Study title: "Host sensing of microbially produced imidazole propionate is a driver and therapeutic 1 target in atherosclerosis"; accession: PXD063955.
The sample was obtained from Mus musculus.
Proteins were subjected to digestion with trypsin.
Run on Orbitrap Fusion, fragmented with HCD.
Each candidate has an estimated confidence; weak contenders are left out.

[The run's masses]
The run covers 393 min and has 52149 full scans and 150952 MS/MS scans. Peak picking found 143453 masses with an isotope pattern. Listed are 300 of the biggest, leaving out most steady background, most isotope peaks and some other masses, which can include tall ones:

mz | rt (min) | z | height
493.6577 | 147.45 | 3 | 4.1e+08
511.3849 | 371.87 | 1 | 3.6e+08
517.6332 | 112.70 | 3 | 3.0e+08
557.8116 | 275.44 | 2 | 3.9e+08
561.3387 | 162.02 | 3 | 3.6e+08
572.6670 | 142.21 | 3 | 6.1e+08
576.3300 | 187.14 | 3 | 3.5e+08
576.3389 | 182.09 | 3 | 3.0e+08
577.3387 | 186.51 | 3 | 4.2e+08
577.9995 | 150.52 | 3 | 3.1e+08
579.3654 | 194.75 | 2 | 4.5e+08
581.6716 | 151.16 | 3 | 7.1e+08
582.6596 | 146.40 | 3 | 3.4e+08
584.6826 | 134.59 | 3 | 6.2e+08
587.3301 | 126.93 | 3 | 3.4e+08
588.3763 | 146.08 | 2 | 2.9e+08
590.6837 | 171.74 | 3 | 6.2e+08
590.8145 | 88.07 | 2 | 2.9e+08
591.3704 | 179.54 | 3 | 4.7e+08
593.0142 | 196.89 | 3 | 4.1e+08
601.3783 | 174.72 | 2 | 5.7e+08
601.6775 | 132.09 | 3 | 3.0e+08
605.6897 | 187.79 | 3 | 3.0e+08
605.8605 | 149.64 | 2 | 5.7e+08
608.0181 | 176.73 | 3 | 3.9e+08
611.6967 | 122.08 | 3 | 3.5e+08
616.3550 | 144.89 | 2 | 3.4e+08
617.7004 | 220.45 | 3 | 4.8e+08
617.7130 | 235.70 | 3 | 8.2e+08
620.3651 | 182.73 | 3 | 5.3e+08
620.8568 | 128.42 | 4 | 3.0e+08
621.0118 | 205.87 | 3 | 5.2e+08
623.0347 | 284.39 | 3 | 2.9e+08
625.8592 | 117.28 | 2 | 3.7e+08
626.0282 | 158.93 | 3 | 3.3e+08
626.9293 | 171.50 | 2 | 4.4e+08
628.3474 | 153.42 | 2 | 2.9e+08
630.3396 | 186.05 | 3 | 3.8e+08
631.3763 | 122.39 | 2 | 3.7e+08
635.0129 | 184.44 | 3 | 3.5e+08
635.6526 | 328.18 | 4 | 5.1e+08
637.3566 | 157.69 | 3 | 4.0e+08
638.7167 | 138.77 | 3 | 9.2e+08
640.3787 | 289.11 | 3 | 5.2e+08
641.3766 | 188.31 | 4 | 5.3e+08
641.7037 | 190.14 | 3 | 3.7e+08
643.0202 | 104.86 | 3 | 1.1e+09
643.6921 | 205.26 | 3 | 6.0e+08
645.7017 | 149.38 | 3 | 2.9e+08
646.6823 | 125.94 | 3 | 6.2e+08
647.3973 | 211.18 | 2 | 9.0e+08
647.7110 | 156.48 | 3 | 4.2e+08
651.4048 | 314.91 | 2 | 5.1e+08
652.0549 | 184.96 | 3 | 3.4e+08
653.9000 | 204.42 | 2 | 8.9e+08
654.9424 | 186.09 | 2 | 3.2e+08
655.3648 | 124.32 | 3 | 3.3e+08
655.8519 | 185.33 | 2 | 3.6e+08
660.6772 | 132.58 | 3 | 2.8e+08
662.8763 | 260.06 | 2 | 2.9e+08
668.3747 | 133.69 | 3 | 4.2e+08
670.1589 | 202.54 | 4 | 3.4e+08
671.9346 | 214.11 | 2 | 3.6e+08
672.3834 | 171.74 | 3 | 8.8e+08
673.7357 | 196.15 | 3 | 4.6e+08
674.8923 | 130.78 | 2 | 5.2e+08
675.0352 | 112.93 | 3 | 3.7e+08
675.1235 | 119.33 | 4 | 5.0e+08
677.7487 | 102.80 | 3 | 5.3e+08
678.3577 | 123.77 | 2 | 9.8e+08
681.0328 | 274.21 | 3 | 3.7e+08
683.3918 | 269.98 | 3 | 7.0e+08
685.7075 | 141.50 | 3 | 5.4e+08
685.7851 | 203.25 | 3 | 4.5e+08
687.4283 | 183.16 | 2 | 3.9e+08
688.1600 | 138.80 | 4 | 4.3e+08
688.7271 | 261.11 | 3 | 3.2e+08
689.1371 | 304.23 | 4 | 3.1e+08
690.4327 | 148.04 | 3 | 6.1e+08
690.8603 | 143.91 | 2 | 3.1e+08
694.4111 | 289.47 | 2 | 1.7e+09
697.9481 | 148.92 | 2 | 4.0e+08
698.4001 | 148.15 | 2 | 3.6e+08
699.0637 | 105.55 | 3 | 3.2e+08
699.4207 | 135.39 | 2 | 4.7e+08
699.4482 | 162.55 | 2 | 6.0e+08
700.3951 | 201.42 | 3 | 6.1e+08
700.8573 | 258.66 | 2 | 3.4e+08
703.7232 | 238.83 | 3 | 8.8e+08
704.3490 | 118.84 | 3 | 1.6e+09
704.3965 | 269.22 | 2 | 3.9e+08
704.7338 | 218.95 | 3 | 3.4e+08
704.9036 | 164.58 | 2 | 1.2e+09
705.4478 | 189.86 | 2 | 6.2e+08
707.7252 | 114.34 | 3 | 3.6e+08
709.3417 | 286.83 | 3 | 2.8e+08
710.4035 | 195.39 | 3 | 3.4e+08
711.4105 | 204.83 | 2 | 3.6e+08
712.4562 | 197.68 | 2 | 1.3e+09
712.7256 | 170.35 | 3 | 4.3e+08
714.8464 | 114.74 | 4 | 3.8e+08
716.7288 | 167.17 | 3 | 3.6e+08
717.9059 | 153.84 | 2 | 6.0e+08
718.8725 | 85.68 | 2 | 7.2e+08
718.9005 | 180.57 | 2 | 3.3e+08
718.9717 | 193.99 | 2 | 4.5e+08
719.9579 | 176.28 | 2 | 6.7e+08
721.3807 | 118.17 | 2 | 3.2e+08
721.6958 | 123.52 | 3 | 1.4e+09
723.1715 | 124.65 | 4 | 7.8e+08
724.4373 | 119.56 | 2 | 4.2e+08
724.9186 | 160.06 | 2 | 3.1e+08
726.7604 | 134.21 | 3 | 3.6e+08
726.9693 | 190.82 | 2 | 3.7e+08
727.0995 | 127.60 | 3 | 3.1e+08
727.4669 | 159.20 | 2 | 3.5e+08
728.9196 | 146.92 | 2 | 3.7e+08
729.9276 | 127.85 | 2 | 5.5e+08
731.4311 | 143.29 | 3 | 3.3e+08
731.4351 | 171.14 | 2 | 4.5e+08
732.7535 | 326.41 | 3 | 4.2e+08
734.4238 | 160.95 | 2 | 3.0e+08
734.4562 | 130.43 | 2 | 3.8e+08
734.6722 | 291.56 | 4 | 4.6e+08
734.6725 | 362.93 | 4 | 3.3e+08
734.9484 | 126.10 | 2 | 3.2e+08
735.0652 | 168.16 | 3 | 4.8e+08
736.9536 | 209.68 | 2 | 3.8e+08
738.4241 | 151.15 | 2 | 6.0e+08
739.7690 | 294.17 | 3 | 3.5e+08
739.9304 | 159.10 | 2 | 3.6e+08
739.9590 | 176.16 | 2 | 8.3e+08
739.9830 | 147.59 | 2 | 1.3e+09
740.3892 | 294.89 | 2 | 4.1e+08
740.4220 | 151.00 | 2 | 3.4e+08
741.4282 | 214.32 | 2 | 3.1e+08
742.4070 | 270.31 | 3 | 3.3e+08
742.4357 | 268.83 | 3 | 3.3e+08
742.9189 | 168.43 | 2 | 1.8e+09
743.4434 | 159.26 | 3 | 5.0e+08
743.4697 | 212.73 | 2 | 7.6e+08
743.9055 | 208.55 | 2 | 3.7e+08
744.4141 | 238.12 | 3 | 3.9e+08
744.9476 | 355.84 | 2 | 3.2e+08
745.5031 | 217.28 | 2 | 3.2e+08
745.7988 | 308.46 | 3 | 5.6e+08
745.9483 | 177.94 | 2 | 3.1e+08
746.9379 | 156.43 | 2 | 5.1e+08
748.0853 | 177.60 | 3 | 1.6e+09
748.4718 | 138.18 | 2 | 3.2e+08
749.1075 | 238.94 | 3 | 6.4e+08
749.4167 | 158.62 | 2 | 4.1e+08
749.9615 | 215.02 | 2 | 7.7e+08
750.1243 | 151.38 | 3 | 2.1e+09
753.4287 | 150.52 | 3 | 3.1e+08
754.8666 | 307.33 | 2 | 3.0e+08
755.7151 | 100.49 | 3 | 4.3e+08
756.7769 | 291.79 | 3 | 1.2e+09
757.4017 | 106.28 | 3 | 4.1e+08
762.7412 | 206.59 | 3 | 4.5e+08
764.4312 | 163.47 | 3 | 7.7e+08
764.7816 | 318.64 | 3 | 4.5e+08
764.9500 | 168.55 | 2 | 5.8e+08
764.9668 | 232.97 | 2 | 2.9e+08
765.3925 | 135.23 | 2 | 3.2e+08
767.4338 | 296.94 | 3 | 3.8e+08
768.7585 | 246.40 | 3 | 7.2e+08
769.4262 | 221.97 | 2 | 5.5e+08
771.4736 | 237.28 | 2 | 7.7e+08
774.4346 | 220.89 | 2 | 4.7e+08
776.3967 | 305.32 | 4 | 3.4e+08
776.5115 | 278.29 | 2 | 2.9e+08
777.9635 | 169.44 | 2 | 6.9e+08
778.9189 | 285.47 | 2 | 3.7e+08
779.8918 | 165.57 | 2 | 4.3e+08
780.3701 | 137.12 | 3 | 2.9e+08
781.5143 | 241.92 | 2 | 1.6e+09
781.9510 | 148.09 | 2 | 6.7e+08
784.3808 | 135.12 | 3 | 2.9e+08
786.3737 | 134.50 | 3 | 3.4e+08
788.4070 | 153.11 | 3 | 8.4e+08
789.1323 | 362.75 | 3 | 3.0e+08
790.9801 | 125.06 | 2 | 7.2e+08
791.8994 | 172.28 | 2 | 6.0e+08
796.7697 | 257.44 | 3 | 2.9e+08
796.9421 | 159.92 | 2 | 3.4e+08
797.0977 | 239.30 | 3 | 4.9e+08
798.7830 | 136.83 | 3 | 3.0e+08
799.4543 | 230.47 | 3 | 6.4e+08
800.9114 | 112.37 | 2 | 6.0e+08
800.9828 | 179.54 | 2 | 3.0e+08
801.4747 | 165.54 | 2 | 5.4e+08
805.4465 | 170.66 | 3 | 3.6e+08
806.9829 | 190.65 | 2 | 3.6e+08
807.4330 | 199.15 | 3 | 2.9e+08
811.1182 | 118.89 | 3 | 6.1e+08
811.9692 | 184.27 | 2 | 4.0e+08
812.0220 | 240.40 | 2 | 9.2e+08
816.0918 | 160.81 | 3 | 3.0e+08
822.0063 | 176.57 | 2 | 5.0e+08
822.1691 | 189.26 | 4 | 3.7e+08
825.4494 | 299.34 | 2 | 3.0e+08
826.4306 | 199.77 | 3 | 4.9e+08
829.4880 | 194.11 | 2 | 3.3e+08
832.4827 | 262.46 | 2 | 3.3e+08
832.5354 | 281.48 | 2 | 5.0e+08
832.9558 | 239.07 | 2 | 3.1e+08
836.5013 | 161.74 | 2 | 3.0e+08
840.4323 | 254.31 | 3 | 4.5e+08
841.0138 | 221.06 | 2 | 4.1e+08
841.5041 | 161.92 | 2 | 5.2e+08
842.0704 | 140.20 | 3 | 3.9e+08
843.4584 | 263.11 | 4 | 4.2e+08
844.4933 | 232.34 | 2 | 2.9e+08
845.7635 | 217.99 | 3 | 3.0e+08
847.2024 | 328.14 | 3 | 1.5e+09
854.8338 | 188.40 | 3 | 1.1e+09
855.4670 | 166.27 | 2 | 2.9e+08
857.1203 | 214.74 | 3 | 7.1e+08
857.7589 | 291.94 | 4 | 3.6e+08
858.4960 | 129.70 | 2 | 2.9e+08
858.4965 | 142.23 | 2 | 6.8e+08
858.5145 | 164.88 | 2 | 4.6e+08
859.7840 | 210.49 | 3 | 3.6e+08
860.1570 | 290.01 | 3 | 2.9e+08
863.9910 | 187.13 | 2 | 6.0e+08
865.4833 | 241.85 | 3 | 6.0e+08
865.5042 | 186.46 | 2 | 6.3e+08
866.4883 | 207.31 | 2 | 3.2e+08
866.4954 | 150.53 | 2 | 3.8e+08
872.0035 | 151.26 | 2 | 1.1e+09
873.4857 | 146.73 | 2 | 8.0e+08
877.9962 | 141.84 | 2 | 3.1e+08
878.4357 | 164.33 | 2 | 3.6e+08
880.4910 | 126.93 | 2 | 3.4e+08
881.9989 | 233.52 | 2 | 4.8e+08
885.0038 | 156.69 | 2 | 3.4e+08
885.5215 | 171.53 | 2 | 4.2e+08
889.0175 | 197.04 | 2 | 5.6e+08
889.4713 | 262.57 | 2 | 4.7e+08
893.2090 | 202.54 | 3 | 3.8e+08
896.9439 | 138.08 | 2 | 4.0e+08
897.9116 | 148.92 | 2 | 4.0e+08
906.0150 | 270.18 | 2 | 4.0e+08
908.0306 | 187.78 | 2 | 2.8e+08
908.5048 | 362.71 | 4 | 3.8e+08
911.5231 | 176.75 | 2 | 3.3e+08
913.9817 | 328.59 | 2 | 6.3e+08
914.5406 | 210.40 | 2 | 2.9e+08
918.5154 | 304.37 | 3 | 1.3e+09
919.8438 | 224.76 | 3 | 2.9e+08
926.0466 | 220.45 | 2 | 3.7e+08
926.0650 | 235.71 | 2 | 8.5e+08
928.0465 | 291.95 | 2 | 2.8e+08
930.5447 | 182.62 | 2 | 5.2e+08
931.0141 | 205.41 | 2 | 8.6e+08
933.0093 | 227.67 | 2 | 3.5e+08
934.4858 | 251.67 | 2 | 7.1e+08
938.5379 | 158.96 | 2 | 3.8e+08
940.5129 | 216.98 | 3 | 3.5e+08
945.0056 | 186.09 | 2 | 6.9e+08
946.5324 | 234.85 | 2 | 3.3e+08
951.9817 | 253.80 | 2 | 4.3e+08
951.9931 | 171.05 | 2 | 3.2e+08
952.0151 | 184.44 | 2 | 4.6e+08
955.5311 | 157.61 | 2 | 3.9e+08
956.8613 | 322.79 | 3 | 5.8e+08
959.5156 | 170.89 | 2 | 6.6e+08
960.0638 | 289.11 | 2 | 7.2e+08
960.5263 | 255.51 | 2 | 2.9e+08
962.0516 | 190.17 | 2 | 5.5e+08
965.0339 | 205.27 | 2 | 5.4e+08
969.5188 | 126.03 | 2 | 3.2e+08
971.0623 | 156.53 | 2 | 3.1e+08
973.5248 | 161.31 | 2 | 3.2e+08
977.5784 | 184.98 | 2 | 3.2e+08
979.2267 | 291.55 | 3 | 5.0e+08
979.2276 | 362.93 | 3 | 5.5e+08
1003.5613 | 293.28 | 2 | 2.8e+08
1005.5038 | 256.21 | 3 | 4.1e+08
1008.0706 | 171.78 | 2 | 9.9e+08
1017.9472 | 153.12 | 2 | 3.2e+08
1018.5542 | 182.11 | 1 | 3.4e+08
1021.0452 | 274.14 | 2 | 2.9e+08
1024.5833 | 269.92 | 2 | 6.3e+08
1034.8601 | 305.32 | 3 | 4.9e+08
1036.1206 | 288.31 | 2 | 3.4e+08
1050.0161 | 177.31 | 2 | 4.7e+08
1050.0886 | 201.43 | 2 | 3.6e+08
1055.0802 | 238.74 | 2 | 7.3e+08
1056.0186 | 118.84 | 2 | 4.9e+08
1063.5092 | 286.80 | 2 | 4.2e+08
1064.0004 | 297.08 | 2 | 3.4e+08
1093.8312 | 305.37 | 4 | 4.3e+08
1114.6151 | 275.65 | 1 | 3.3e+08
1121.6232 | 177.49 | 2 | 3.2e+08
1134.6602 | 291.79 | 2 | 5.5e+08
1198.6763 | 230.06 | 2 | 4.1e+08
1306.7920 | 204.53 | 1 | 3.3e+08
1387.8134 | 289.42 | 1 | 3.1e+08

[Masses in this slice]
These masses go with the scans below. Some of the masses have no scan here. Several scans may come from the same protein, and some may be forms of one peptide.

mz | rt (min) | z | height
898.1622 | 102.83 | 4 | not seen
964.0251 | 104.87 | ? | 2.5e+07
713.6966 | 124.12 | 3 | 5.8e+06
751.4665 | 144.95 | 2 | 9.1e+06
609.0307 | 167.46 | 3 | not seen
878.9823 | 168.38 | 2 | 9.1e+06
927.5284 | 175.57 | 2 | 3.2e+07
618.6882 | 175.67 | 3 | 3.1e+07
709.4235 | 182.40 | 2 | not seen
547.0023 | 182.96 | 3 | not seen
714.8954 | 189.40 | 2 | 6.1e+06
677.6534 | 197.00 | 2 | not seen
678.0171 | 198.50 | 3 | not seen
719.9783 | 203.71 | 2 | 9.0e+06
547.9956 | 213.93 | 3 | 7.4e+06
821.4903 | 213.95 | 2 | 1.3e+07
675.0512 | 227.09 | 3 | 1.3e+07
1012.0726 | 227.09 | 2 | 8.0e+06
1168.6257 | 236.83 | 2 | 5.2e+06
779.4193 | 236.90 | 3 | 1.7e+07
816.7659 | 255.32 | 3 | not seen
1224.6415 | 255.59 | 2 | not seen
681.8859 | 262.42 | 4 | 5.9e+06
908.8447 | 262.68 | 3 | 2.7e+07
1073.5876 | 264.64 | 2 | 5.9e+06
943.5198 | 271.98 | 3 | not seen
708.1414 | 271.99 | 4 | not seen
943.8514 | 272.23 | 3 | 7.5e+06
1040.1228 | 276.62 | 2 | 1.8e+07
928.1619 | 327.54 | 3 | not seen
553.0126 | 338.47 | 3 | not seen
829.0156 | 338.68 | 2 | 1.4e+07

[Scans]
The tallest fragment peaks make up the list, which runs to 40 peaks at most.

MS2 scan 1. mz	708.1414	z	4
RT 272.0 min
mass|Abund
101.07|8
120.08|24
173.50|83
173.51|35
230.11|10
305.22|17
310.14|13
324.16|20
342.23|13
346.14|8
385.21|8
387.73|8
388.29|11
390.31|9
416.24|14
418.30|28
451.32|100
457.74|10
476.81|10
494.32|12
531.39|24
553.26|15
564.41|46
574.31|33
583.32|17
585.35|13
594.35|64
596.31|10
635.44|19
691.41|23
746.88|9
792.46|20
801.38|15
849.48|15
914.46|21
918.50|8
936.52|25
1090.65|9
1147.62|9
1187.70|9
Top hit: [TMTpro]-LLC[Carbamidomethyl]TGSQTFESLPPETQALK[TMTpro] via the M+1 peak, 0.99
From: Elongation factor-like GTPase 1 (Efl1, Q8C0D5)
What each peak is:
| m/z | ion |
|---|---|
| 101.07 | imm Q |
| 120.08 | imm F |
| 230.11 | QT internal |
| 305.22 | intact tag |
| 324.16 | PPE internal |
| 390.31 | a(1) |
| 418.30 | b(1) |
| 451.32 | y(1) |
| 531.39 | b(2) |
| 553.26 | PPETQ internal |
| 564.41 | y(2) |
| 585.35 | y(8)-H2O^2+ |
| 594.35 | y(8)^2+ |
| 635.44 | y(3) |
| 691.41 | b(3) |
| 792.46 | b(4) |
| 849.48 | b(5) |
| 918.50 | b(6)-H2O |
| 936.52 | b(6) |
| 1090.65 | y(7) |
| 1147.62 | b(8)-H2O |
| 1187.70 | y(8) |

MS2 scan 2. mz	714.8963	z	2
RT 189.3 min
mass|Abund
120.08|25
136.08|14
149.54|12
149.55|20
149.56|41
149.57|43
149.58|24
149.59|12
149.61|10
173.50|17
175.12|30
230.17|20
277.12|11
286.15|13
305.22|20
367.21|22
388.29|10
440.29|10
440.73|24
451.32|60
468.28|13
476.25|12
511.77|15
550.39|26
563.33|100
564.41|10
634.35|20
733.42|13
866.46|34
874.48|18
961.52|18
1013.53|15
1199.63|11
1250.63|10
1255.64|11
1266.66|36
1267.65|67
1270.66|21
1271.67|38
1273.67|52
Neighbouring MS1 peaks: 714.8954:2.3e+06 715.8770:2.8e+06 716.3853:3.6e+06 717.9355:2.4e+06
Top hit: [TMTpro]-YSPVDFLQR, 0.99
From: Elongation factor-like GTPase 1 (Efl1, Q8C0D5)
What each peak is:
| m/z | ion |
|---|---|
| 120.08 | imm F |
| 136.08 | imm Y |
| 175.12 | y(1) |
| 286.15 | y(2)-NH3 |
| 305.22 | intact tag |
| 440.29 | a(1) |
| 468.28 | b(1) |
| 563.33 | y(4) |
| 634.35 | b(3)-H2O |
| 733.42 | b(4)-H2O |
| 866.46 | b(5) |
| 874.48 | y(7) |
| 961.52 | y(8) |
| 1013.53 | b(6) |

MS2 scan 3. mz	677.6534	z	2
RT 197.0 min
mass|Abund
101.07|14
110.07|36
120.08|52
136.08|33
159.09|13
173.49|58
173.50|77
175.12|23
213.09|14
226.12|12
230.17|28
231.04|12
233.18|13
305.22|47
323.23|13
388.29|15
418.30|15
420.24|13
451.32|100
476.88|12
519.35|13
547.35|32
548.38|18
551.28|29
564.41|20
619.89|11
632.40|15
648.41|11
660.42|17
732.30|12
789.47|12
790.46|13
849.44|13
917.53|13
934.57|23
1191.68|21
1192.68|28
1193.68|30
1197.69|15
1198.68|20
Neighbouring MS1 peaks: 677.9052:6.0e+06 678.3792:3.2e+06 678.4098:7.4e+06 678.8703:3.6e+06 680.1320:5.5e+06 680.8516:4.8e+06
Top hit: unidentified

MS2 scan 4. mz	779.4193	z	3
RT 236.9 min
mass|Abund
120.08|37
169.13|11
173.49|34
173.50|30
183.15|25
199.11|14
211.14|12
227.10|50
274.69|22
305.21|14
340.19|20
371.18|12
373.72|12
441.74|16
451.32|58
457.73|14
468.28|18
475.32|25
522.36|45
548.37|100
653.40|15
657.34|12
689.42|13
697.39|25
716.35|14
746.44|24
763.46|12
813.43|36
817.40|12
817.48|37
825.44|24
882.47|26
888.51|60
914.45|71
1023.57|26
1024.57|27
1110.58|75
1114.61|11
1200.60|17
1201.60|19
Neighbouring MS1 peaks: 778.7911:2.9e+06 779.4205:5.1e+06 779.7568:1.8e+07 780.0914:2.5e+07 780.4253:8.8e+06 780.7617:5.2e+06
Top hit: [TMTpro]-YTQQGFGNLPIC[Carbamidomethyl]MAK[TMTpro], 0.99
From: Monofunctional C1-tetrahydrofolate synthase, mitochondrial (Mthfd1l, Q3V3R1)
What each peak is:
| m/z | ion |
|---|---|
| 120.08 | imm F |
| 305.21 | intact tag |
| 371.18 | PIC[Carbamidomethyl] internal |
| 451.32 | y(1) |
| 468.28 | b(1) |
| 522.36 | y(2) |
| 653.40 | y(3) |
| 697.39 | b(3) |
| 813.43 | y(4) |
| 825.44 | b(4) |
| 882.47 | b(5) |
| 1023.57 | y(6) |
| 1024.57 | y(6) M+1 |
| 1200.60 | b(8) |
| 1201.60 | b(8) M+1 |

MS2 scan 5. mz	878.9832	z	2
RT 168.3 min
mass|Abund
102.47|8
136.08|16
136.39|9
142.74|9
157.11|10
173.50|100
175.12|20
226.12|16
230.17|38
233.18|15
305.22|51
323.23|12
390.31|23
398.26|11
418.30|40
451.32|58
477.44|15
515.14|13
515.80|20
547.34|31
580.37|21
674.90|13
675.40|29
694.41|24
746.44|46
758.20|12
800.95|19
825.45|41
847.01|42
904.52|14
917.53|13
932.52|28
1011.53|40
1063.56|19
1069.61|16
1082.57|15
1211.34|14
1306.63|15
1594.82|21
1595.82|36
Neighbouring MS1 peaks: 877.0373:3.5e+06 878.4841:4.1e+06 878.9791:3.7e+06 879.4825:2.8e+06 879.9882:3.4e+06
Top hit: [TMTpro]-LEQAWMNEK[TMTpro], 0.99
From: DNA replication complex GINS protein SLD5 (Gins4, Q99LZ3)
What each peak is:
| m/z | ion |
|---|---|
| 305.22 | intact tag |
| 390.31 | a(1) |
| 418.30 | b(1) |
| 451.32 | y(1) |
| 547.34 | b(2) |
| 580.37 | y(2) |
| 675.40 | b(3) |
| 694.41 | y(3) |
| 746.44 | b(4) |
| 825.45 | y(4) |
| 904.52 | a(5) |
| 932.52 | b(5) |
| 1011.53 | y(5) |
| 1063.56 | b(6) |
| 1082.57 | y(6) |

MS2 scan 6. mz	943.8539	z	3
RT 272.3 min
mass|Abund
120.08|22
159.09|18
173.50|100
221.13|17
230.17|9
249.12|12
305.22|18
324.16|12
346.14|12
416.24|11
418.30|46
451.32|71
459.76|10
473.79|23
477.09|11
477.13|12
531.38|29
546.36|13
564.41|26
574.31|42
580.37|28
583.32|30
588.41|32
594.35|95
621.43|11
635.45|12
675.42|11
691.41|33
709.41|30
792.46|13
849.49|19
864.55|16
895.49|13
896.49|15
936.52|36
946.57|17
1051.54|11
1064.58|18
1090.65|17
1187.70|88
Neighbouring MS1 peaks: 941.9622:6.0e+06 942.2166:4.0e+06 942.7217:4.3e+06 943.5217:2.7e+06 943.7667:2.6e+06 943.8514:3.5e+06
Top hit: [TMTpro]-LLC[Carbamidomethyl]TGSQTFESLPPETQALK[TMTpro] via the M+1 peak, 0.99
From: Elongation factor-like GTPase 1 (Efl1, Q8C0D5)
What each peak is:
| m/z | ion |
|---|---|
| 120.08 | imm F |
| 221.13 | TF-CO internal |
| 249.12 | TF internal |
| 305.22 | intact tag |
| 324.16 | PPE internal |
| 418.30 | b(1) |
| 451.32 | y(1) |
| 531.38 | b(2) |
| 564.41 | y(2) |
| 594.35 | y(8)^2+ |
| 635.45 | y(3) |
| 691.41 | b(3) |
| 792.46 | b(4) |
| 864.55 | y(5) |
| 936.52 | b(6) |
| 1064.58 | b(7) |
| 1090.65 | y(7) |
| 1187.70 | y(8) |

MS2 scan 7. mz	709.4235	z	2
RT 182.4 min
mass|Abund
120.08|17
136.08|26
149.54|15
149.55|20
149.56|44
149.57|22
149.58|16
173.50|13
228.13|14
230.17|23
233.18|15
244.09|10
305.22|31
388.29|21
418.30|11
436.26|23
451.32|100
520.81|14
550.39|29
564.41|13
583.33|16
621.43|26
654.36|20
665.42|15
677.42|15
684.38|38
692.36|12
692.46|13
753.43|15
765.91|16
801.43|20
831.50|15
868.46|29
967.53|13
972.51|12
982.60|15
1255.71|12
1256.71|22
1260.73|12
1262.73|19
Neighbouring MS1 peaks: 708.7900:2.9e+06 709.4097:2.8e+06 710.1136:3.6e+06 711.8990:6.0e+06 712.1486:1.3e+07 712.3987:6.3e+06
Top hit: [TMTpro]-MFAVDVK[TMTpro], 0.99
From: Elongation factor-like GTPase 1 (Efl1, Q8C0D5)
What each peak is:
| m/z | ion |
|---|---|
| 120.08 | imm F |
| 305.22 | intact tag |
| 436.26 | b(1) |
| 451.32 | y(1) |
| 550.39 | y(2) |
| 583.33 | b(2) |
| 654.36 | b(3) |
| 665.42 | y(3) |
| 753.43 | b(4) |
| 868.46 | b(5) |
| 967.53 | b(6) |
| 982.60 | y(6) |

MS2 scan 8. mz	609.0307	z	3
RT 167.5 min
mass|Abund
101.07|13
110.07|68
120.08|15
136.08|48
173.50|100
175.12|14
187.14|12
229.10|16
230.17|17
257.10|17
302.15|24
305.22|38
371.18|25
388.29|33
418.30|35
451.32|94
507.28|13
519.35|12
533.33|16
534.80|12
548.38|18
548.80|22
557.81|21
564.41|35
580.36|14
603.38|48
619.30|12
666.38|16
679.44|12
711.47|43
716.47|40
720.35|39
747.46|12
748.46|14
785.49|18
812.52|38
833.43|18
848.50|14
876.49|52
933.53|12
Top hit: [TMTpro]-IANLC[Carbamidomethyl]HTFIK[TMTpro], 0.90
From: Translation initiation factor eIF2B subunit alpha (Eif2b1, Q99LC8)
What each peak is:
| m/z | ion |
|---|---|
| 110.07 | imm H |
| 120.08 | imm F |
| 305.22 | intact tag |
| 418.30 | b(1) |
| 451.32 | y(1) |
| 507.28 | b(6)^2+ |
| 548.80 | b(7)-H2O^2+ |
| 557.81 | b(7)^2+ |
| 564.41 | y(2) |
| 603.38 | b(3) |
| 711.47 | y(3) |
| 716.47 | b(4) |
| 812.52 | y(4) |
| 848.50 | a(5) |
| 876.49 | b(5) |

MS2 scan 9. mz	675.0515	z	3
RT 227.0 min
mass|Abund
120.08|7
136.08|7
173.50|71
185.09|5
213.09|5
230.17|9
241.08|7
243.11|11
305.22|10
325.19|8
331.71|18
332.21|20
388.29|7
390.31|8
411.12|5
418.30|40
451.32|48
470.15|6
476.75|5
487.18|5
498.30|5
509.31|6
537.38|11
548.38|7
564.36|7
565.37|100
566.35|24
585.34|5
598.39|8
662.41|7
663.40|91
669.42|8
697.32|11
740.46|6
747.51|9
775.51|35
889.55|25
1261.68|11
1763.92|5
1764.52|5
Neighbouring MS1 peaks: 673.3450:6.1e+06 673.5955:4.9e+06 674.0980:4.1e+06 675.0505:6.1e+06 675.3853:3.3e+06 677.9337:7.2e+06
Top hit: [TMTpro]-LFPLNQEDVPDK[TMTpro], 0.99
From: Translation initiation factor eIF2B subunit alpha (Eif2b1, Q99LC8)
What each peak is:
| m/z | ion |
|---|---|
| 120.08 | imm F |
| 185.09 | PD-CO internal |
| 213.09 | PD internal |
| 243.11 | NQ internal |
| 305.22 | intact tag |
| 325.19 | PLN internal |
| 332.21 | y(3)^2+ |
| 390.31 | a(1) |
| 418.30 | b(1) |
| 451.32 | y(1) |
| 487.18 | NQED internal |
| 537.38 | a(2) |
| 565.37 | b(2) |
| 566.35 | y(2) |
| 663.40 | y(3) |
| 697.32 | PLNQED internal |
| 747.51 | a(4) |
| 775.51 | b(4) |
| 889.55 | b(5) |
| 1261.68 | b(8) |

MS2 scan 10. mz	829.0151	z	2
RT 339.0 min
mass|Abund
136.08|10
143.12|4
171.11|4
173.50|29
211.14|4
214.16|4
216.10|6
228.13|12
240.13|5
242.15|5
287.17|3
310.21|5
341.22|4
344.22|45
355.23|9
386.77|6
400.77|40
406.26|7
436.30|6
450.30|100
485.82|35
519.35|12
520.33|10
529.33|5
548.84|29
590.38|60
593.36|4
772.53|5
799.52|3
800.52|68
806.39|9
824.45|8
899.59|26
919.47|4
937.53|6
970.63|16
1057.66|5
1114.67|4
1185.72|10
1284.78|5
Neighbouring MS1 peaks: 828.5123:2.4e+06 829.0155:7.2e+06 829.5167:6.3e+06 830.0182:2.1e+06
Top hit: [TMTpro]-TIAPLVASGAVQLI, 0.99
From: DNA replication complex GINS protein SLD5 (Gins4, Q99LZ3)
What each peak is:
| m/z | ion |
|---|---|
| 216.10 | ASG internal |
| 228.13 | GAV internal |
| 310.21 | PLV internal |
| 341.22 | VQL internal |
| 355.23 | y(3)-H2O |
| 406.26 | b(1) |
| 519.35 | b(2) |
| 590.38 | b(3) |
| 772.53 | a(5) |
| 800.52 | b(5) |
| 899.59 | b(6) |
| 970.63 | b(7) |
| 1057.66 | b(8) |
| 1114.67 | b(9) |
| 1185.72 | b(10) |
| 1284.78 | b(11) |

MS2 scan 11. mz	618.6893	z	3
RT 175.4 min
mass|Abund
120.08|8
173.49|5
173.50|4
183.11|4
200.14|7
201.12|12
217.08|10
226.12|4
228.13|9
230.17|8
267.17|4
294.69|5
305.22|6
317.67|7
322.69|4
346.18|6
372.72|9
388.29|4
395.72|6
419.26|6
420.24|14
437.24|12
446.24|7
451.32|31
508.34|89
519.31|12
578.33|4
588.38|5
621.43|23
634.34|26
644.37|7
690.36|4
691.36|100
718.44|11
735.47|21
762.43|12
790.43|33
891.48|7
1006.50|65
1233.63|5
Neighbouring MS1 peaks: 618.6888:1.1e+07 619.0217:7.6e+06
Top hit: [TMTpro]-DVDGVTDINLGK[TMTpro], 0.99
From: Monofunctional C1-tetrahydrofolate synthase, mitochondrial (Mthfd1l, Q3V3R1)
What each peak is:
| m/z | ion |
|---|---|
| 183.11 | VT-H2O internal |
| 200.14 | IN-CO internal |
| 201.12 | VT internal |
| 217.08 | TD internal |
| 228.13 | IN internal |
| 305.22 | intact tag |
| 420.24 | b(1) |
| 451.32 | y(1) |
| 508.34 | y(2) |
| 519.31 | b(2) |
| 621.43 | y(3) |
| 634.34 | b(3) |
| 691.36 | b(4) |
| 718.44 | y(4)-NH3 |
| 735.47 | y(4) |
| 762.43 | a(5) |
| 790.43 | b(5) |
| 891.48 | b(6) |
| 1006.50 | b(7) |
| 1233.63 | b(9) |

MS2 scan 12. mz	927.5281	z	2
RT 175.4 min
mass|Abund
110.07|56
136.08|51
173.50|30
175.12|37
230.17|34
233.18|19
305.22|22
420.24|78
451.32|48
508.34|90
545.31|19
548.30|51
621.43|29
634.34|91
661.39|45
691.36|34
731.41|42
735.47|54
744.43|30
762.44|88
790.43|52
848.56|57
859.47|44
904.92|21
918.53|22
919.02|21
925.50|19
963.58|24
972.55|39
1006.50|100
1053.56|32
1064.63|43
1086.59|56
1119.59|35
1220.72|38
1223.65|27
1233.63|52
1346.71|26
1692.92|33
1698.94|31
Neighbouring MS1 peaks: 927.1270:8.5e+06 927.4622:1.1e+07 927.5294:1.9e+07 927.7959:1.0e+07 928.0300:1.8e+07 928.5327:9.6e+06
Same neutral mass as scan 11, in a different charge state and at about the same time. Shared peaks include that scan's b(4), b(5), b(7), b(9), y(1), y(2), y(3) and y(4).
Top hit: [TMTpro]-DVDGVTDINLGK[TMTpro], 0.99
From: Monofunctional C1-tetrahydrofolate synthase, mitochondrial (Mthfd1l, Q3V3R1)
What each peak is:
| m/z | ion |
|---|---|
| 305.22 | intact tag |
| 420.24 | b(1) |
| 451.32 | y(1) |
| 508.34 | y(2) |
| 621.43 | y(3) |
| 634.34 | b(3) |
| 691.36 | b(4) |
| 735.47 | y(4) |
| 790.43 | b(5) |
| 848.56 | y(5) |
| 918.53 | prec-H2O^2+ |
| 919.02 | prec-NH3^2+ |
| 963.58 | y(6) |
| 1006.50 | b(7) |
| 1064.63 | y(7) |
| 1119.59 | b(8) |
| 1220.72 | y(9) |
| 1233.63 | b(9) |
| 1346.71 | b(10) |
Looks chimeric with: [TMTpro]-NELTYQMEQDHNLQSVLQER [z=3] - y(1) 175.12, y(4) 545.31, b(2) 548.30, b(3) 661.39, y(6) 731.41, b(4) 762.44, y(7) 859.47, b(5) 925.50, y(8) 972.55, b(6) 1053.56, y(9) 1086.59, y(10) 1223.65

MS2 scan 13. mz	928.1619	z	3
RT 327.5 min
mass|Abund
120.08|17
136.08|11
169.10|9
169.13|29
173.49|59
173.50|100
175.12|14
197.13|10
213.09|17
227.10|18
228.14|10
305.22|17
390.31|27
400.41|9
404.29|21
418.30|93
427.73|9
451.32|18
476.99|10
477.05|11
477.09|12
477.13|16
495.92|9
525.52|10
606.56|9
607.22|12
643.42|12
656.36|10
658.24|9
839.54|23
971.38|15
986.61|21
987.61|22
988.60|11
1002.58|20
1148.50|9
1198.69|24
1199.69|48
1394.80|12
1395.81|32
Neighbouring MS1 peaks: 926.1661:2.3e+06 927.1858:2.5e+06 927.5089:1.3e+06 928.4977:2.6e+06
Top hit: [TMTpro]-IPPSGGEGDGSEPVPDFPVLLLER via the M+1 peak, 0.90
From: Phosphatidylinositol 3-kinase regulatory subunit beta (Pik3r2, O08908)
What each peak is:
| m/z | ion |
|---|---|
| 120.08 | imm F |
| 175.12 | y(1) |
| 305.22 | intact tag |
| 390.31 | a(1) |
| 418.30 | b(1) |
| 643.42 | y(5) |
| 839.54 | y(7) |
| 986.61 | y(8) |
| 987.61 | y(8) M+1 |
| 1198.69 | y(10) |
| 1199.69 | y(10) M+1 |
| 1394.80 | y(12) |
| 1395.81 | y(12) M+1 |

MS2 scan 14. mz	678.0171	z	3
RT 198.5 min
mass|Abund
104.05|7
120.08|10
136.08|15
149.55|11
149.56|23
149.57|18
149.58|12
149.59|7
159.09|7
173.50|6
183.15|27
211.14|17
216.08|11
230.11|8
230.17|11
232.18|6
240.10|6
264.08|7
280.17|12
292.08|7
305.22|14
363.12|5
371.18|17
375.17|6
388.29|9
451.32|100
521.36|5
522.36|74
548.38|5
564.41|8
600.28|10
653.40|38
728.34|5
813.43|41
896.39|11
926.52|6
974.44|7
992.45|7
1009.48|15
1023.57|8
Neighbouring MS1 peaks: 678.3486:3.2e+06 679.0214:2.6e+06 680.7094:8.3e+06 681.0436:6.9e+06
Compared with scan 4, the neutral mass is about 304.21 Da lighter. Recurring here: that scan's y(1), y(2), y(3), y(4) and y(6). Shifted by that mass: that scan's b(8) to 896.39.
Top hit: YTQQGFGNLPIC[Carbamidomethyl]MAK[TMTpro], 0.99
From: Monofunctional C1-tetrahydrofolate synthase, mitochondrial (Mthfd1l, Q3V3R1)
What each peak is:
| m/z | ion |
|---|---|
| 104.05 | imm M |
| 120.08 | imm F |
| 136.08 | imm Y |
| 183.15 | LP-CO internal |
| 211.14 | LP internal |
| 230.11 | TQ internal |
| 264.08 | C[Carbamidomethyl]M-CO internal |
| 292.08 | C[Carbamidomethyl]M internal |
| 305.22 | intact tag |
| 363.12 | C[Carbamidomethyl]MA internal |
| 371.18 | PIC[Carbamidomethyl] internal |
| 375.17 | b(3)-H2O |
| 451.32 | y(1) |
| 522.36 | y(2) |
| 653.40 | y(3) |
| 813.43 | y(4) |
| 896.39 | b(8) |
| 926.52 | y(5) |
| 992.45 | b(9)-NH3 |
| 1009.48 | b(9) |
| 1023.57 | y(6) |

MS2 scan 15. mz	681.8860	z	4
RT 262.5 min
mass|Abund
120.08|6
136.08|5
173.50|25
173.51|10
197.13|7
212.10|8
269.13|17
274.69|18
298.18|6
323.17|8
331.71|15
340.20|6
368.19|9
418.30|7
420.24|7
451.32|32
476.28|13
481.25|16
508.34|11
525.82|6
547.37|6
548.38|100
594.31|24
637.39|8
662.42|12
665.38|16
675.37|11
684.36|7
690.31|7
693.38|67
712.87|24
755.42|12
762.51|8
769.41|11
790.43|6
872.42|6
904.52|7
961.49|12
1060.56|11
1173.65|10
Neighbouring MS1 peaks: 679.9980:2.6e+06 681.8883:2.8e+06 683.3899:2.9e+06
Top hit: [TMTpro]-IPEGIHVDSDGLITIPTPNK[TMTpro], 0.80; alternatively [TMTpro]-IPEGIHVDSDGLITIPTNPK[TMTpro], 0.10
These differ by one swap of neighbours.
From: Elongation factor-like GTPase 1 (Efl1, Q8C0D5), if the peptide is right
What each peak is, taking the likeliest candidate:
| m/z | ion |
|---|---|
| 331.71 | y(3)^2+ |
| 418.30 | b(1) |
| 451.32 | y(1) |
| 476.28 | b(6)^2+ |
| 525.82 | b(7)^2+ |
| 662.42 | y(3) |
| 684.36 | b(10)^2+ |
| 712.87 | b(11)^2+ |
| 769.41 | b(12)^2+ |

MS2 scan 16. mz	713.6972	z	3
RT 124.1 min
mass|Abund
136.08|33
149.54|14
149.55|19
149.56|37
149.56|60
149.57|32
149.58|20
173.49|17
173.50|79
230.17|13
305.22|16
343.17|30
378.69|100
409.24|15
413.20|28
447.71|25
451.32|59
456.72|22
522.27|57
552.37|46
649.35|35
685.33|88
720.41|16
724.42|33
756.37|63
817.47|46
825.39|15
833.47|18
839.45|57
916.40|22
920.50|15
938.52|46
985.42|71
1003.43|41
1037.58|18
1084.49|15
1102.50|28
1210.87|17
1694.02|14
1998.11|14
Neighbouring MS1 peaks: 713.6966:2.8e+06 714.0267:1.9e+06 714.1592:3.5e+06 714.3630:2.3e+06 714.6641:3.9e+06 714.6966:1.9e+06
Top hit: [TMTpro]-GC[Carbamidomethyl]YAC[Carbamidomethyl]SVVVDGDTK[TMTpro], 0.99
From: Phosphatidylinositol 3-kinase regulatory subunit beta (Pik3r2, O08908)
What each peak is:
| m/z | ion |
|---|---|
| 136.08 | imm Y |
| 305.22 | intact tag |
| 451.32 | y(1) |
| 522.27 | b(2) |
| 552.37 | y(2) |
| 685.33 | b(3) |
| 724.42 | y(4) |
| 756.37 | b(4) |
| 839.45 | y(5) |
| 916.40 | b(5) |
| 920.50 | y(6)-H2O |
| 938.52 | y(6) |
| 985.42 | b(6)-H2O |
| 1003.43 | b(6) |
| 1037.58 | y(7) |
| 1084.49 | b(7)-H2O |
| 1102.50 | b(7) |
Looks chimeric with: [TMTpro]-AASDIAM[Oxidation]TELPPTHPIR [z=3] - b(4) 649.35, y(6) 720.41, y(7) 817.47, b(6) 833.47

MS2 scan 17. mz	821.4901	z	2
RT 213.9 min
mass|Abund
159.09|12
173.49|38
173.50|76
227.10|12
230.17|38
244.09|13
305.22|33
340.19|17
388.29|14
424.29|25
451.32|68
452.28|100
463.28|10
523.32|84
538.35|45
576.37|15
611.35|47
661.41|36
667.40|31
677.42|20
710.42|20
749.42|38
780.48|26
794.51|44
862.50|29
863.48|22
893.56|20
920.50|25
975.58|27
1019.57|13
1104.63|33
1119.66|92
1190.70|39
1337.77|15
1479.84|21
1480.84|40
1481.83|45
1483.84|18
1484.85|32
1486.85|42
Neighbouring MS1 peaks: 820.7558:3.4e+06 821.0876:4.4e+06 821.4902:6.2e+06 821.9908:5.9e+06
Top hit: [TMTpro]-FAPELLESK[TMTpro], 0.99
From: DNA replication complex GINS protein SLD5 (Gins4, Q99LZ3)
What each peak is:
| m/z | ion |
|---|---|
| 227.10 | PE internal |
| 305.22 | intact tag |
| 340.19 | PEL internal |
| 424.29 | a(1) |
| 451.32 | y(1) |
| 452.28 | b(1) |
| 523.32 | b(2) |
| 538.35 | y(2) |
| 667.40 | y(3) |
| 749.42 | b(4) |
| 780.48 | y(4) |
| 862.50 | b(5) |
| 893.56 | y(5) |
| 975.58 | b(6) |
| 1104.63 | b(7) |
| 1119.66 | y(7) |
| 1190.70 | y(8) |

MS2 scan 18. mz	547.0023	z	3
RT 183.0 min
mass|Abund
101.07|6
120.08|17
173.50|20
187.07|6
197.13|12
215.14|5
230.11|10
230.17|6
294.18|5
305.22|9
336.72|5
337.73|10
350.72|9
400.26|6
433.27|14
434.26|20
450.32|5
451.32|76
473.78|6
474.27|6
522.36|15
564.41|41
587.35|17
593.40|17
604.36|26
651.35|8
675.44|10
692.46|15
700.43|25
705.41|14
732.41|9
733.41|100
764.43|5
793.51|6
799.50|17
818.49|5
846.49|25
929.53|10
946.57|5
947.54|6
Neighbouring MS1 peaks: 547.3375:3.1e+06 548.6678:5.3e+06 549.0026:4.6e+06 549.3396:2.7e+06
Top hit: [TMTpro]-EIGELTQLK[TMTpro], 0.99
From: Ras suppressor protein 1 (Rsu1, Q01730)
What each peak is:
| m/z | ion |
|---|---|
| 101.07 | imm Q |
| 187.07 | GE internal |
| 197.13 | LT-H2O internal |
| 215.14 | LT internal |
| 230.11 | TQ internal |
| 305.22 | intact tag |
| 434.26 | b(1) |
| 451.32 | y(1) |
| 564.41 | y(2) |
| 604.36 | b(3) |
| 675.44 | y(3)-NH3 |
| 692.46 | y(3) |
| 705.41 | a(4) |
| 733.41 | b(4) |
| 793.51 | y(4) |
| 818.49 | a(5) |
| 846.49 | b(5) |
| 929.53 | b(6)-H2O |
| 947.54 | b(6) |

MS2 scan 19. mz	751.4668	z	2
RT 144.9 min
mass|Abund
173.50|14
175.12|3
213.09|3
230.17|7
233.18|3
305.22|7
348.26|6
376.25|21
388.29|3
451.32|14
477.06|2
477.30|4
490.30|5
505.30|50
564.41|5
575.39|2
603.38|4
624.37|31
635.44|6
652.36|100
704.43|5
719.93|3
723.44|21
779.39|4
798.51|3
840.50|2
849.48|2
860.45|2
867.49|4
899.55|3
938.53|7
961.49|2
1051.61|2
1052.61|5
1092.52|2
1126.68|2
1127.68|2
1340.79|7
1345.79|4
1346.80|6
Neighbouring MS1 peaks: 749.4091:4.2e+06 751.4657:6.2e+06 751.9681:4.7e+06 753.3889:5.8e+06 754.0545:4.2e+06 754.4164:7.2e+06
Top hit: [TMTpro]-ANLTYAIK[TMTpro], 0.99
From: Translation initiation factor eIF2B subunit alpha (Eif2b1, Q99LC8)
What each peak is:
| m/z | ion |
|---|---|
| 305.22 | intact tag |
| 348.26 | a(1) |
| 376.25 | b(1) |
| 451.32 | y(1) |
| 490.30 | b(2) |
| 564.41 | y(2) |
| 575.39 | a(3) |
| 603.38 | b(3) |
| 635.44 | y(3) |
| 704.43 | b(4) |
| 798.51 | y(4) |
| 849.48 | b(5)-H2O |
| 867.49 | b(5) |
| 899.55 | y(5) |
| 938.53 | b(6) |
| 1051.61 | b(7) |
| 1126.68 | y(7) |
| 1127.68 | y(7) M+1 |

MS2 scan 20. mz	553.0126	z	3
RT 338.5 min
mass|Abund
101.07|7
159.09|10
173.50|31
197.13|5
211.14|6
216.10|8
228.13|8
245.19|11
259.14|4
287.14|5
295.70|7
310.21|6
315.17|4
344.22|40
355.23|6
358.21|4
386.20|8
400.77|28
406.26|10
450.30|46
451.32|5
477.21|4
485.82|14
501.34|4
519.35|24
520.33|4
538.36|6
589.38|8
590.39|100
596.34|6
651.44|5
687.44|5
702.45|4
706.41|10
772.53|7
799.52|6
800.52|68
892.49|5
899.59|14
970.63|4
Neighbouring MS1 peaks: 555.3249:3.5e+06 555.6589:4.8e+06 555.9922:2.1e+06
Same neutral mass as scan 10, at another charge. The peaks in common include scan 10's b(1), b(2), b(3), b(5), b(6) and b(7).
Top hit: [TMTpro]-TIAPLVASGAVQLI, 0.99
From: DNA replication complex GINS protein SLD5 (Gins4, Q99LZ3)
What each peak is:
| m/z | ion |
|---|---|
| 101.07 | imm Q |
| 211.14 | PL internal |
| 216.10 | ASG internal |
| 228.13 | VQ internal |
| 245.19 | y(2) |
| 287.14 | ASGA internal |
| 310.21 | PLV internal |
| 315.17 | VASG internal |
| 355.23 | y(3)-H2O |
| 406.26 | b(1) |
| 501.34 | b(2)-H2O |
| 519.35 | b(2) |
| 590.39 | b(3) |
| 687.44 | b(4) |
| 772.53 | a(5) |
| 800.52 | b(5) |
| 899.59 | b(6) |
| 970.63 | b(7) |

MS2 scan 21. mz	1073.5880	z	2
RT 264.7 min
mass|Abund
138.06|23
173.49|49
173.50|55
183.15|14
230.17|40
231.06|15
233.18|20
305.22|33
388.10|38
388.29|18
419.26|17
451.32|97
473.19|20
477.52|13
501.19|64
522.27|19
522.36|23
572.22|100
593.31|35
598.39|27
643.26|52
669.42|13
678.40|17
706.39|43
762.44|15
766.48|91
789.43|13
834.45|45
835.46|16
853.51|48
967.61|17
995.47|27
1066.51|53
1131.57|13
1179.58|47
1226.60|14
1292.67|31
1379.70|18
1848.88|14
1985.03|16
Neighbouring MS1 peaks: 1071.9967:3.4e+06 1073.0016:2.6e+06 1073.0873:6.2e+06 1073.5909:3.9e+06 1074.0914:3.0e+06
Top hit: unassigned

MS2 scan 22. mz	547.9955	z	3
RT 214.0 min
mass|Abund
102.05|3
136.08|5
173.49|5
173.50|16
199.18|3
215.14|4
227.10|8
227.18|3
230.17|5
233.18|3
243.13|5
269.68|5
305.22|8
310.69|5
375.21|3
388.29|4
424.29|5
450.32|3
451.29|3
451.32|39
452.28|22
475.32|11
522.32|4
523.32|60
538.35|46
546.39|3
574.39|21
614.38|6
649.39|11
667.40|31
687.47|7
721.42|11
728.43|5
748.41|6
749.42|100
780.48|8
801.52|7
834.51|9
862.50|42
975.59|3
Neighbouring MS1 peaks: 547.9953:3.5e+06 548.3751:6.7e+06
The same neutral mass as scan 17, at another charge and at about the same time. Recurring here: scan 17's b(2), b(4), b(5), b(6), y(1), y(2), y(3) and y(4).
Top hit: [TMTpro]-FAPELLESK[TMTpro], 0.99
From: DNA replication complex GINS protein SLD5 (Gins4, Q99LZ3)
What each peak is:
| m/z | ion |
|---|---|
| 102.05 | imm E |
| 199.18 | LL-CO internal |
| 215.14 | EL-CO internal |
| 227.10 | PE internal |
| 227.18 | LL internal |
| 243.13 | EL internal |
| 269.68 | y(2)^2+ |
| 305.22 | intact tag |
| 424.29 | a(1) |
| 451.32 | y(1) |
| 452.28 | b(1) |
| 523.32 | b(2) |
| 538.35 | y(2) |
| 649.39 | y(3)-H2O |
| 667.40 | y(3) |
| 721.42 | a(4) |
| 749.42 | b(4) |
| 780.48 | y(4) |
| 834.51 | a(5) |
| 862.50 | b(5) |
| 975.59 | b(6) |

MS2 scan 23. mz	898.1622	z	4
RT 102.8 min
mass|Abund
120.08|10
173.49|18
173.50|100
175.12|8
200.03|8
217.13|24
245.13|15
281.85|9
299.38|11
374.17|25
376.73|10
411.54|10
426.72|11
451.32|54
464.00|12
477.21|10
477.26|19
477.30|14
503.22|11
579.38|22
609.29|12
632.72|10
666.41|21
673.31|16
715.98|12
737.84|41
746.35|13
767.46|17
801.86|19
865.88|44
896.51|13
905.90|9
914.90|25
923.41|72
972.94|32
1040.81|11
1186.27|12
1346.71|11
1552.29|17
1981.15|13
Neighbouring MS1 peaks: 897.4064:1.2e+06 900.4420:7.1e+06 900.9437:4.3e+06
Top hit: [TMTpro]-TC[Carbamidomethyl]HVGDENQEQQDVC[Carbamidomethyl]SEPFEETSQK[TMTpro], 0.99
From: Elongation factor-like GTPase 1 (Efl1, Q8C0D5)
What each peak is:
| m/z | ion |
|---|---|
| 120.08 | imm F |
| 217.13 | PF-CO internal |
| 245.13 | PF internal |
| 374.17 | EPF internal |
| 451.32 | y(1) |
| 503.22 | EPFE internal |
| 579.38 | y(2) |
| 609.29 | b(8)^2+ |
| 666.41 | y(3) |
| 673.31 | b(9)^2+ |
| 737.84 | b(10)^2+ |
| 767.46 | y(4) |
| 801.86 | b(11)^2+ |
| 865.88 | b(12)^2+ |
| 896.51 | y(5) |
| 914.90 | b(13)-NH3^2+ |
| 923.41 | b(13)^2+ |
| 972.94 | b(14)^2+ |

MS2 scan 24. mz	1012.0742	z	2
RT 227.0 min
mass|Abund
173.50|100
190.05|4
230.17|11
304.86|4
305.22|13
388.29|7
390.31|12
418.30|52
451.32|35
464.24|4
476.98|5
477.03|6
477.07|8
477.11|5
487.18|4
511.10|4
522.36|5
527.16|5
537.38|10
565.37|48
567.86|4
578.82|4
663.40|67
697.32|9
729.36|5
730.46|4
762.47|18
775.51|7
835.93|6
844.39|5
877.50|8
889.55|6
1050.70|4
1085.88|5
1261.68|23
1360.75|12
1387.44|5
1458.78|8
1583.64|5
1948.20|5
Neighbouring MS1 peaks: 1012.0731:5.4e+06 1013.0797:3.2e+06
The same neutral mass as scan 9, in a different charge state and at about the same time. Shared peaks include scan 9's b(1), b(2), b(4), b(5), b(8), y(1) and y(3).
Top hit: [TMTpro]-LFPLNQEDVPDK[TMTpro], 0.99
From: Translation initiation factor eIF2B subunit alpha (Eif2b1, Q99LC8)
What each peak is:
| m/z | ion |
|---|---|
| 305.22 | intact tag |
| 390.31 | a(1) |
| 418.30 | b(1) |
| 451.32 | y(1) |
| 487.18 | NQED internal |
| 537.38 | a(2) |
| 565.37 | b(2) |
| 663.40 | y(3) |
| 697.32 | PLNQED internal |
| 762.47 | y(4) |
| 775.51 | b(4) |
| 877.50 | y(5) |
| 889.55 | b(5) |
| 1261.68 | b(8) |
| 1360.75 | b(9) |
| 1458.78 | y(10) |

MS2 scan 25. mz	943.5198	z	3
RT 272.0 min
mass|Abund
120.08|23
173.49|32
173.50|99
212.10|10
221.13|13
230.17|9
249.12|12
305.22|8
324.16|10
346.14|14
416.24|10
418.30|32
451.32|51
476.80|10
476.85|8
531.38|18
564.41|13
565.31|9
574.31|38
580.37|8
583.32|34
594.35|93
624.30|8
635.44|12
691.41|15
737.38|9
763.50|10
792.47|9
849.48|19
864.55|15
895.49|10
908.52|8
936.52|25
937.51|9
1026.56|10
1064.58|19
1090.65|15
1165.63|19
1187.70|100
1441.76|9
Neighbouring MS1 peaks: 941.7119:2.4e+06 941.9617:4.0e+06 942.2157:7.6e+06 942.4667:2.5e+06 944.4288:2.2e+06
Top hit: [TMTpro]-LLC[Carbamidomethyl]TGSQTFESLPPETQALK[TMTpro], 0.99
From: Elongation factor-like GTPase 1 (Efl1, Q8C0D5)
What each peak is:
| m/z | ion |
|---|---|
| 120.08 | imm F |
| 221.13 | TF-CO internal |
| 249.12 | TF internal |
| 305.22 | intact tag |
| 324.16 | PPE internal |
| 418.30 | b(1) |
| 451.32 | y(1) |
| 531.38 | b(2) |
| 564.41 | y(2) |
| 594.35 | y(8)^2+ |
| 635.44 | y(3) |
| 691.41 | b(3) |
| 763.50 | y(4) |
| 792.47 | b(4) |
| 849.48 | b(5) |
| 864.55 | y(5) |
| 908.52 | a(6) |
| 936.52 | b(6) |
| 937.51 | prec-H2O^3+ |
| 1064.58 | b(7) |
| 1090.65 | y(7) |
| 1165.63 | b(8) |
| 1187.70 | y(8) |

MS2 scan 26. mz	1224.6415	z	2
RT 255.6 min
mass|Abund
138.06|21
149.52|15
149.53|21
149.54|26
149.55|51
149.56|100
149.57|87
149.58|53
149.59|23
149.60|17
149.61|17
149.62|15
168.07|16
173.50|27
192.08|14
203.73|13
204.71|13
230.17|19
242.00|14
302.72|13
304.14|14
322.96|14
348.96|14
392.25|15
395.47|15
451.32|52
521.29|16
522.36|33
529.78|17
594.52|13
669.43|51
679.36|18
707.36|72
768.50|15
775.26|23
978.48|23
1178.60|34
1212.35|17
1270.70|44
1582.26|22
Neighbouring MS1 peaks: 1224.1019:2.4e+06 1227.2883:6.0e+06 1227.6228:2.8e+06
Top hit: [TMTpro]-SEGEPSSLSPEEFVFAK[TMTpro], 0.99
From: DNA replication complex GINS protein SLD5 (Gins4, Q99LZ3)
What each peak is:
| m/z | ion |
|---|---|
| 392.25 | b(1) |
| 451.32 | y(1) |
| 521.29 | b(2) |
| 522.36 | y(2) |
| 669.43 | y(3) |
| 679.36 | a(4) |
| 707.36 | b(4) |
| 768.50 | y(4) |
| 978.48 | b(7) |
| 1178.60 | b(9) |
| 1270.70 | y(8) |

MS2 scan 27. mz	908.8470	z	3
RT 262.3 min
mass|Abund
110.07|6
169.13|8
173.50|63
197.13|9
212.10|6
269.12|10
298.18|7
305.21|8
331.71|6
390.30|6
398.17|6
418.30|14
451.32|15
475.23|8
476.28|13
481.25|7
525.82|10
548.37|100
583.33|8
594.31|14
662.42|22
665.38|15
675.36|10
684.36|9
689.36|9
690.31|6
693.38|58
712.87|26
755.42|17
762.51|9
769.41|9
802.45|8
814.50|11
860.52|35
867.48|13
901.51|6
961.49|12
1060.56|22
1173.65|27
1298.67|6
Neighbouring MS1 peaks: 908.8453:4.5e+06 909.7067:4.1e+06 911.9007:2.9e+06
Top hit: [TMTpro]-IPEGIHVDSDGLITIPTPNK[TMTpro], 0.90
From: Elongation factor-like GTPase 1 (Efl1, Q8C0D5)
What each peak is:
| m/z | ion |
|---|---|
| 110.07 | imm H |
| 305.21 | intact tag |
| 331.71 | y(3)^2+ |
| 390.30 | a(1) |
| 418.30 | b(1) |
| 451.32 | y(1) |
| 476.28 | b(6)^2+ |
| 525.82 | b(7)^2+ |
| 583.33 | b(8)^2+ |
| 662.42 | y(3) |
| 684.36 | b(10)^2+ |
| 712.87 | b(11)^2+ |
| 769.41 | b(12)^2+ |
| 814.50 | b(5) |
| 860.52 | y(5) |
| 867.48 | b(14)-H2O^2+ |

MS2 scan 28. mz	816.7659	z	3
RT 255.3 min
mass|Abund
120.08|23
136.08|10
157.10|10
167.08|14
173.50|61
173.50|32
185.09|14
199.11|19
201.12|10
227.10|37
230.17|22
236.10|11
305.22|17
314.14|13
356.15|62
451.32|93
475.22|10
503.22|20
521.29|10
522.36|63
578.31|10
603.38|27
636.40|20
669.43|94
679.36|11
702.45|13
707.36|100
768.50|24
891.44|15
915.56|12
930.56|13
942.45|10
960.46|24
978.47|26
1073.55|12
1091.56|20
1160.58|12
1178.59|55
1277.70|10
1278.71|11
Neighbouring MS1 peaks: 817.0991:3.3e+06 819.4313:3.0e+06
Same neutral mass as scan 26, in a different charge state and at about the same time. The peaks in common include that scan's b(2), b(4), b(7), b(9), y(1), y(2), y(3) and y(4).
Top hit: [TMTpro]-SEGEPSSLSPEEFVFAK[TMTpro], 0.99
From: DNA replication complex GINS protein SLD5 (Gins4, Q99LZ3)
What each peak is:
| m/z | ion |
|---|---|
| 120.08 | imm F |
| 157.10 | PS-CO internal |
| 167.08 | PS-H2O internal |
| 185.09 | PS internal |
| 199.11 | EP-CO internal |
| 201.12 | SL internal |
| 227.10 | EP internal |
| 305.22 | intact tag |
| 314.14 | EPS internal |
| 356.15 | PEE internal |
| 451.32 | y(1) |
| 503.22 | PEEF internal |
| 521.29 | b(2) |
| 522.36 | y(2) |
| 578.31 | b(3) |
| 669.43 | y(3) |
| 679.36 | a(4) |
| 707.36 | b(4) |
| 768.50 | y(4) |
| 891.44 | b(6) |
| 915.56 | y(5) |
| 960.46 | b(7)-H2O |
| 978.47 | b(7) |
| 1073.55 | b(8)-H2O |
| 1091.56 | b(8) |
| 1160.58 | b(9)-H2O |
| 1178.59 | b(9) |
Looks chimeric with: [TMTpro]-GLQVDLQSDGAAAEDIVPSEQSLGQK[TMTpro] [z=4] - b(3) 603.38, y(3) 636.40, b(4) 702.45, b(6) 930.56, y(9) 1277.70

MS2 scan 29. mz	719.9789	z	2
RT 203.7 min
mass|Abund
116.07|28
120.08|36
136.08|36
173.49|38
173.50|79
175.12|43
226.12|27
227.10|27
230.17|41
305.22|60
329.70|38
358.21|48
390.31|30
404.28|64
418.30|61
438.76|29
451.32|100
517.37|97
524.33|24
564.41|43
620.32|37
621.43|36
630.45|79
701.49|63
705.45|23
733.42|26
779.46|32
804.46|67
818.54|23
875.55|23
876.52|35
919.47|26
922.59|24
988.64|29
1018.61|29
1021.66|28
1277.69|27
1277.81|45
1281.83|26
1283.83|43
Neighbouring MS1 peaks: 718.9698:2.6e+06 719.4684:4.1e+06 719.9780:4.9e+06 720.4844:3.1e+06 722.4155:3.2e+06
Top hit: [TMTpro]-IVTSLGLK[TMTpro], 0.99
From: Elongation factor-like GTPase 1 (Efl1, Q8C0D5)
What each peak is:
| m/z | ion |
|---|---|
| 305.22 | intact tag |
| 390.31 | a(1) |
| 418.30 | b(1) |
| 451.32 | y(1) |
| 517.37 | b(2) |
| 564.41 | y(2) |
| 621.43 | y(3) |
| 705.45 | b(4) |
| 818.54 | b(5) |
| 875.55 | b(6) |
| 922.59 | y(6) |
| 988.64 | b(7) |
| 1021.66 | y(7) |
Looks chimeric with: [TMTpro]-ADEVEALTFPPSSGK[TMTpro] [z=3] - b(3) 620.32, y(5) 779.46, y(6) 876.52, b(6) 919.47

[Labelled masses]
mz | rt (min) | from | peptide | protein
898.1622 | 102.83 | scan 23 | [TMTpro]-TC[Carbamidomethyl]HVGDENQEQQDVC[Carbamidomethyl]SEPFEETSQK[TMTpro] | Efl1
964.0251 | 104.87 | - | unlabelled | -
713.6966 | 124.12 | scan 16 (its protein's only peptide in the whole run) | [TMTpro]-GC[Carbamidomethyl]YAC[Carbamidomethyl]SVVVDGDTK[TMTpro] | Pik3r2 (rests on one peptide)
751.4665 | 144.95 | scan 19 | [TMTpro]-ANLTYAIK[TMTpro] | Eif2b1
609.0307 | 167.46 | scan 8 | [TMTpro]-IANLC[Carbamidomethyl]HTFIK[TMTpro] | Eif2b1
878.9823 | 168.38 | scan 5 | [TMTpro]-LEQAWMNEK[TMTpro] | Gins4
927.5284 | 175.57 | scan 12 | [TMTpro]-DVDGVTDINLGK[TMTpro] | Mthfd1l
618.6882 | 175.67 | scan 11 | [TMTpro]-DVDGVTDINLGK[TMTpro] | Mthfd1l
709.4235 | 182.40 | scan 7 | [TMTpro]-MFAVDVK[TMTpro] | Efl1
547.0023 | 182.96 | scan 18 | [TMTpro]-EIGELTQLK[TMTpro] | Rsu1
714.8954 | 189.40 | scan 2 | [TMTpro]-YSPVDFLQR | Efl1
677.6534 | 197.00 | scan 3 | unlabelled | -
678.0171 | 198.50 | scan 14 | YTQQGFGNLPIC[Carbamidomethyl]MAK[TMTpro] | Mthfd1l
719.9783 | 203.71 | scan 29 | [TMTpro]-IVTSLGLK[TMTpro] | Efl1
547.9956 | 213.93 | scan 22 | [TMTpro]-FAPELLESK[TMTpro] | Gins4
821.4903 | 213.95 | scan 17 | [TMTpro]-FAPELLESK[TMTpro] | Gins4
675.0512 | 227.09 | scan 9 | [TMTpro]-LFPLNQEDVPDK[TMTpro] | Eif2b1
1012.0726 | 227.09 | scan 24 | [TMTpro]-LFPLNQEDVPDK[TMTpro] | Eif2b1
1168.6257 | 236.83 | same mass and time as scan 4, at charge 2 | [TMTpro]-YTQQGFGNLPIC[Carbamidomethyl]MAK[TMTpro] | Mthfd1l
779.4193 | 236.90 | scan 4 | [TMTpro]-YTQQGFGNLPIC[Carbamidomethyl]MAK[TMTpro] | Mthfd1l
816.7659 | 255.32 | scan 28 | [TMTpro]-SEGEPSSLSPEEFVFAK[TMTpro] | Gins4
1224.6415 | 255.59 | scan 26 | [TMTpro]-SEGEPSSLSPEEFVFAK[TMTpro] | Gins4
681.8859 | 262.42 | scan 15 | [TMTpro]-IPEGIHVDSDGLITIPTPNK[TMTpro] (uncertain) | Efl1, if the peptide is right
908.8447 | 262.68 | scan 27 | [TMTpro]-IPEGIHVDSDGLITIPTPNK[TMTpro] | Efl1
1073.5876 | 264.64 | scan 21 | unlabelled | -
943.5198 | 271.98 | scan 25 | [TMTpro]-LLC[Carbamidomethyl]TGSQTFESLPPETQALK[TMTpro] | Efl1
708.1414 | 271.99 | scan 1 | [TMTpro]-LLC[Carbamidomethyl]TGSQTFESLPPETQALK[TMTpro] via the M+1 peak | Efl1
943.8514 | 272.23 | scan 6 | [TMTpro]-LLC[Carbamidomethyl]TGSQTFESLPPETQALK[TMTpro] via the M+1 peak | Efl1
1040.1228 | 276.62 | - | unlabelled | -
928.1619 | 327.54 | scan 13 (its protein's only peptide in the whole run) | [TMTpro]-IPPSGGEGDGSEPVPDFPVLLLER via the M+1 peak | Pik3r2 (rests on one peptide)
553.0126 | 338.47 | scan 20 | [TMTpro]-TIAPLVASGAVQLI | Gins4
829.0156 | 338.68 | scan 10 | [TMTpro]-TIAPLVASGAVQLI | Gins4

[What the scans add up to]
- Scans 1, 2, 6, 7, 23, 25, 27 and 29: 6 peptides of Elongation factor-like GTPase 1 (Efl1, Q8C0D5). These scans cover residues 319-326, 377-396, 417-423, 529-537, 728-747 and 928-952 of its 1127 residues. Scan 15 may belong here too.
- Scans 4, 11, 12 and 14: 2 peptides of Monofunctional C1-tetrahydrofolate synthase, mitochondrial (Mthfd1l, Q3V3R1). These scans cover residues 177-188 and 894-908 of its 977 residues.
- Scans 5, 10, 17, 20, 22, 26 and 28: 4 peptides of DNA replication complex GINS protein SLD5 (Gins4, Q99LZ3). These scans cover residues 30-47, 115-131 and 210-223 of its 223 residues.
- Scans 8, 9, 19 and 24: 3 peptides of Translation initiation factor eIF2B subunit alpha (Eif2b1, Q99LC8). These scans cover residues 47-54, 111-120 and 238-249 of its 305 residues.
- Scans 13 and 16: 2 peptides of Phosphatidylinositol 3-kinase regulatory subunit beta (Pik3r2, O08908). These scans cover residues 257-280 and 647-660 of its 722 residues.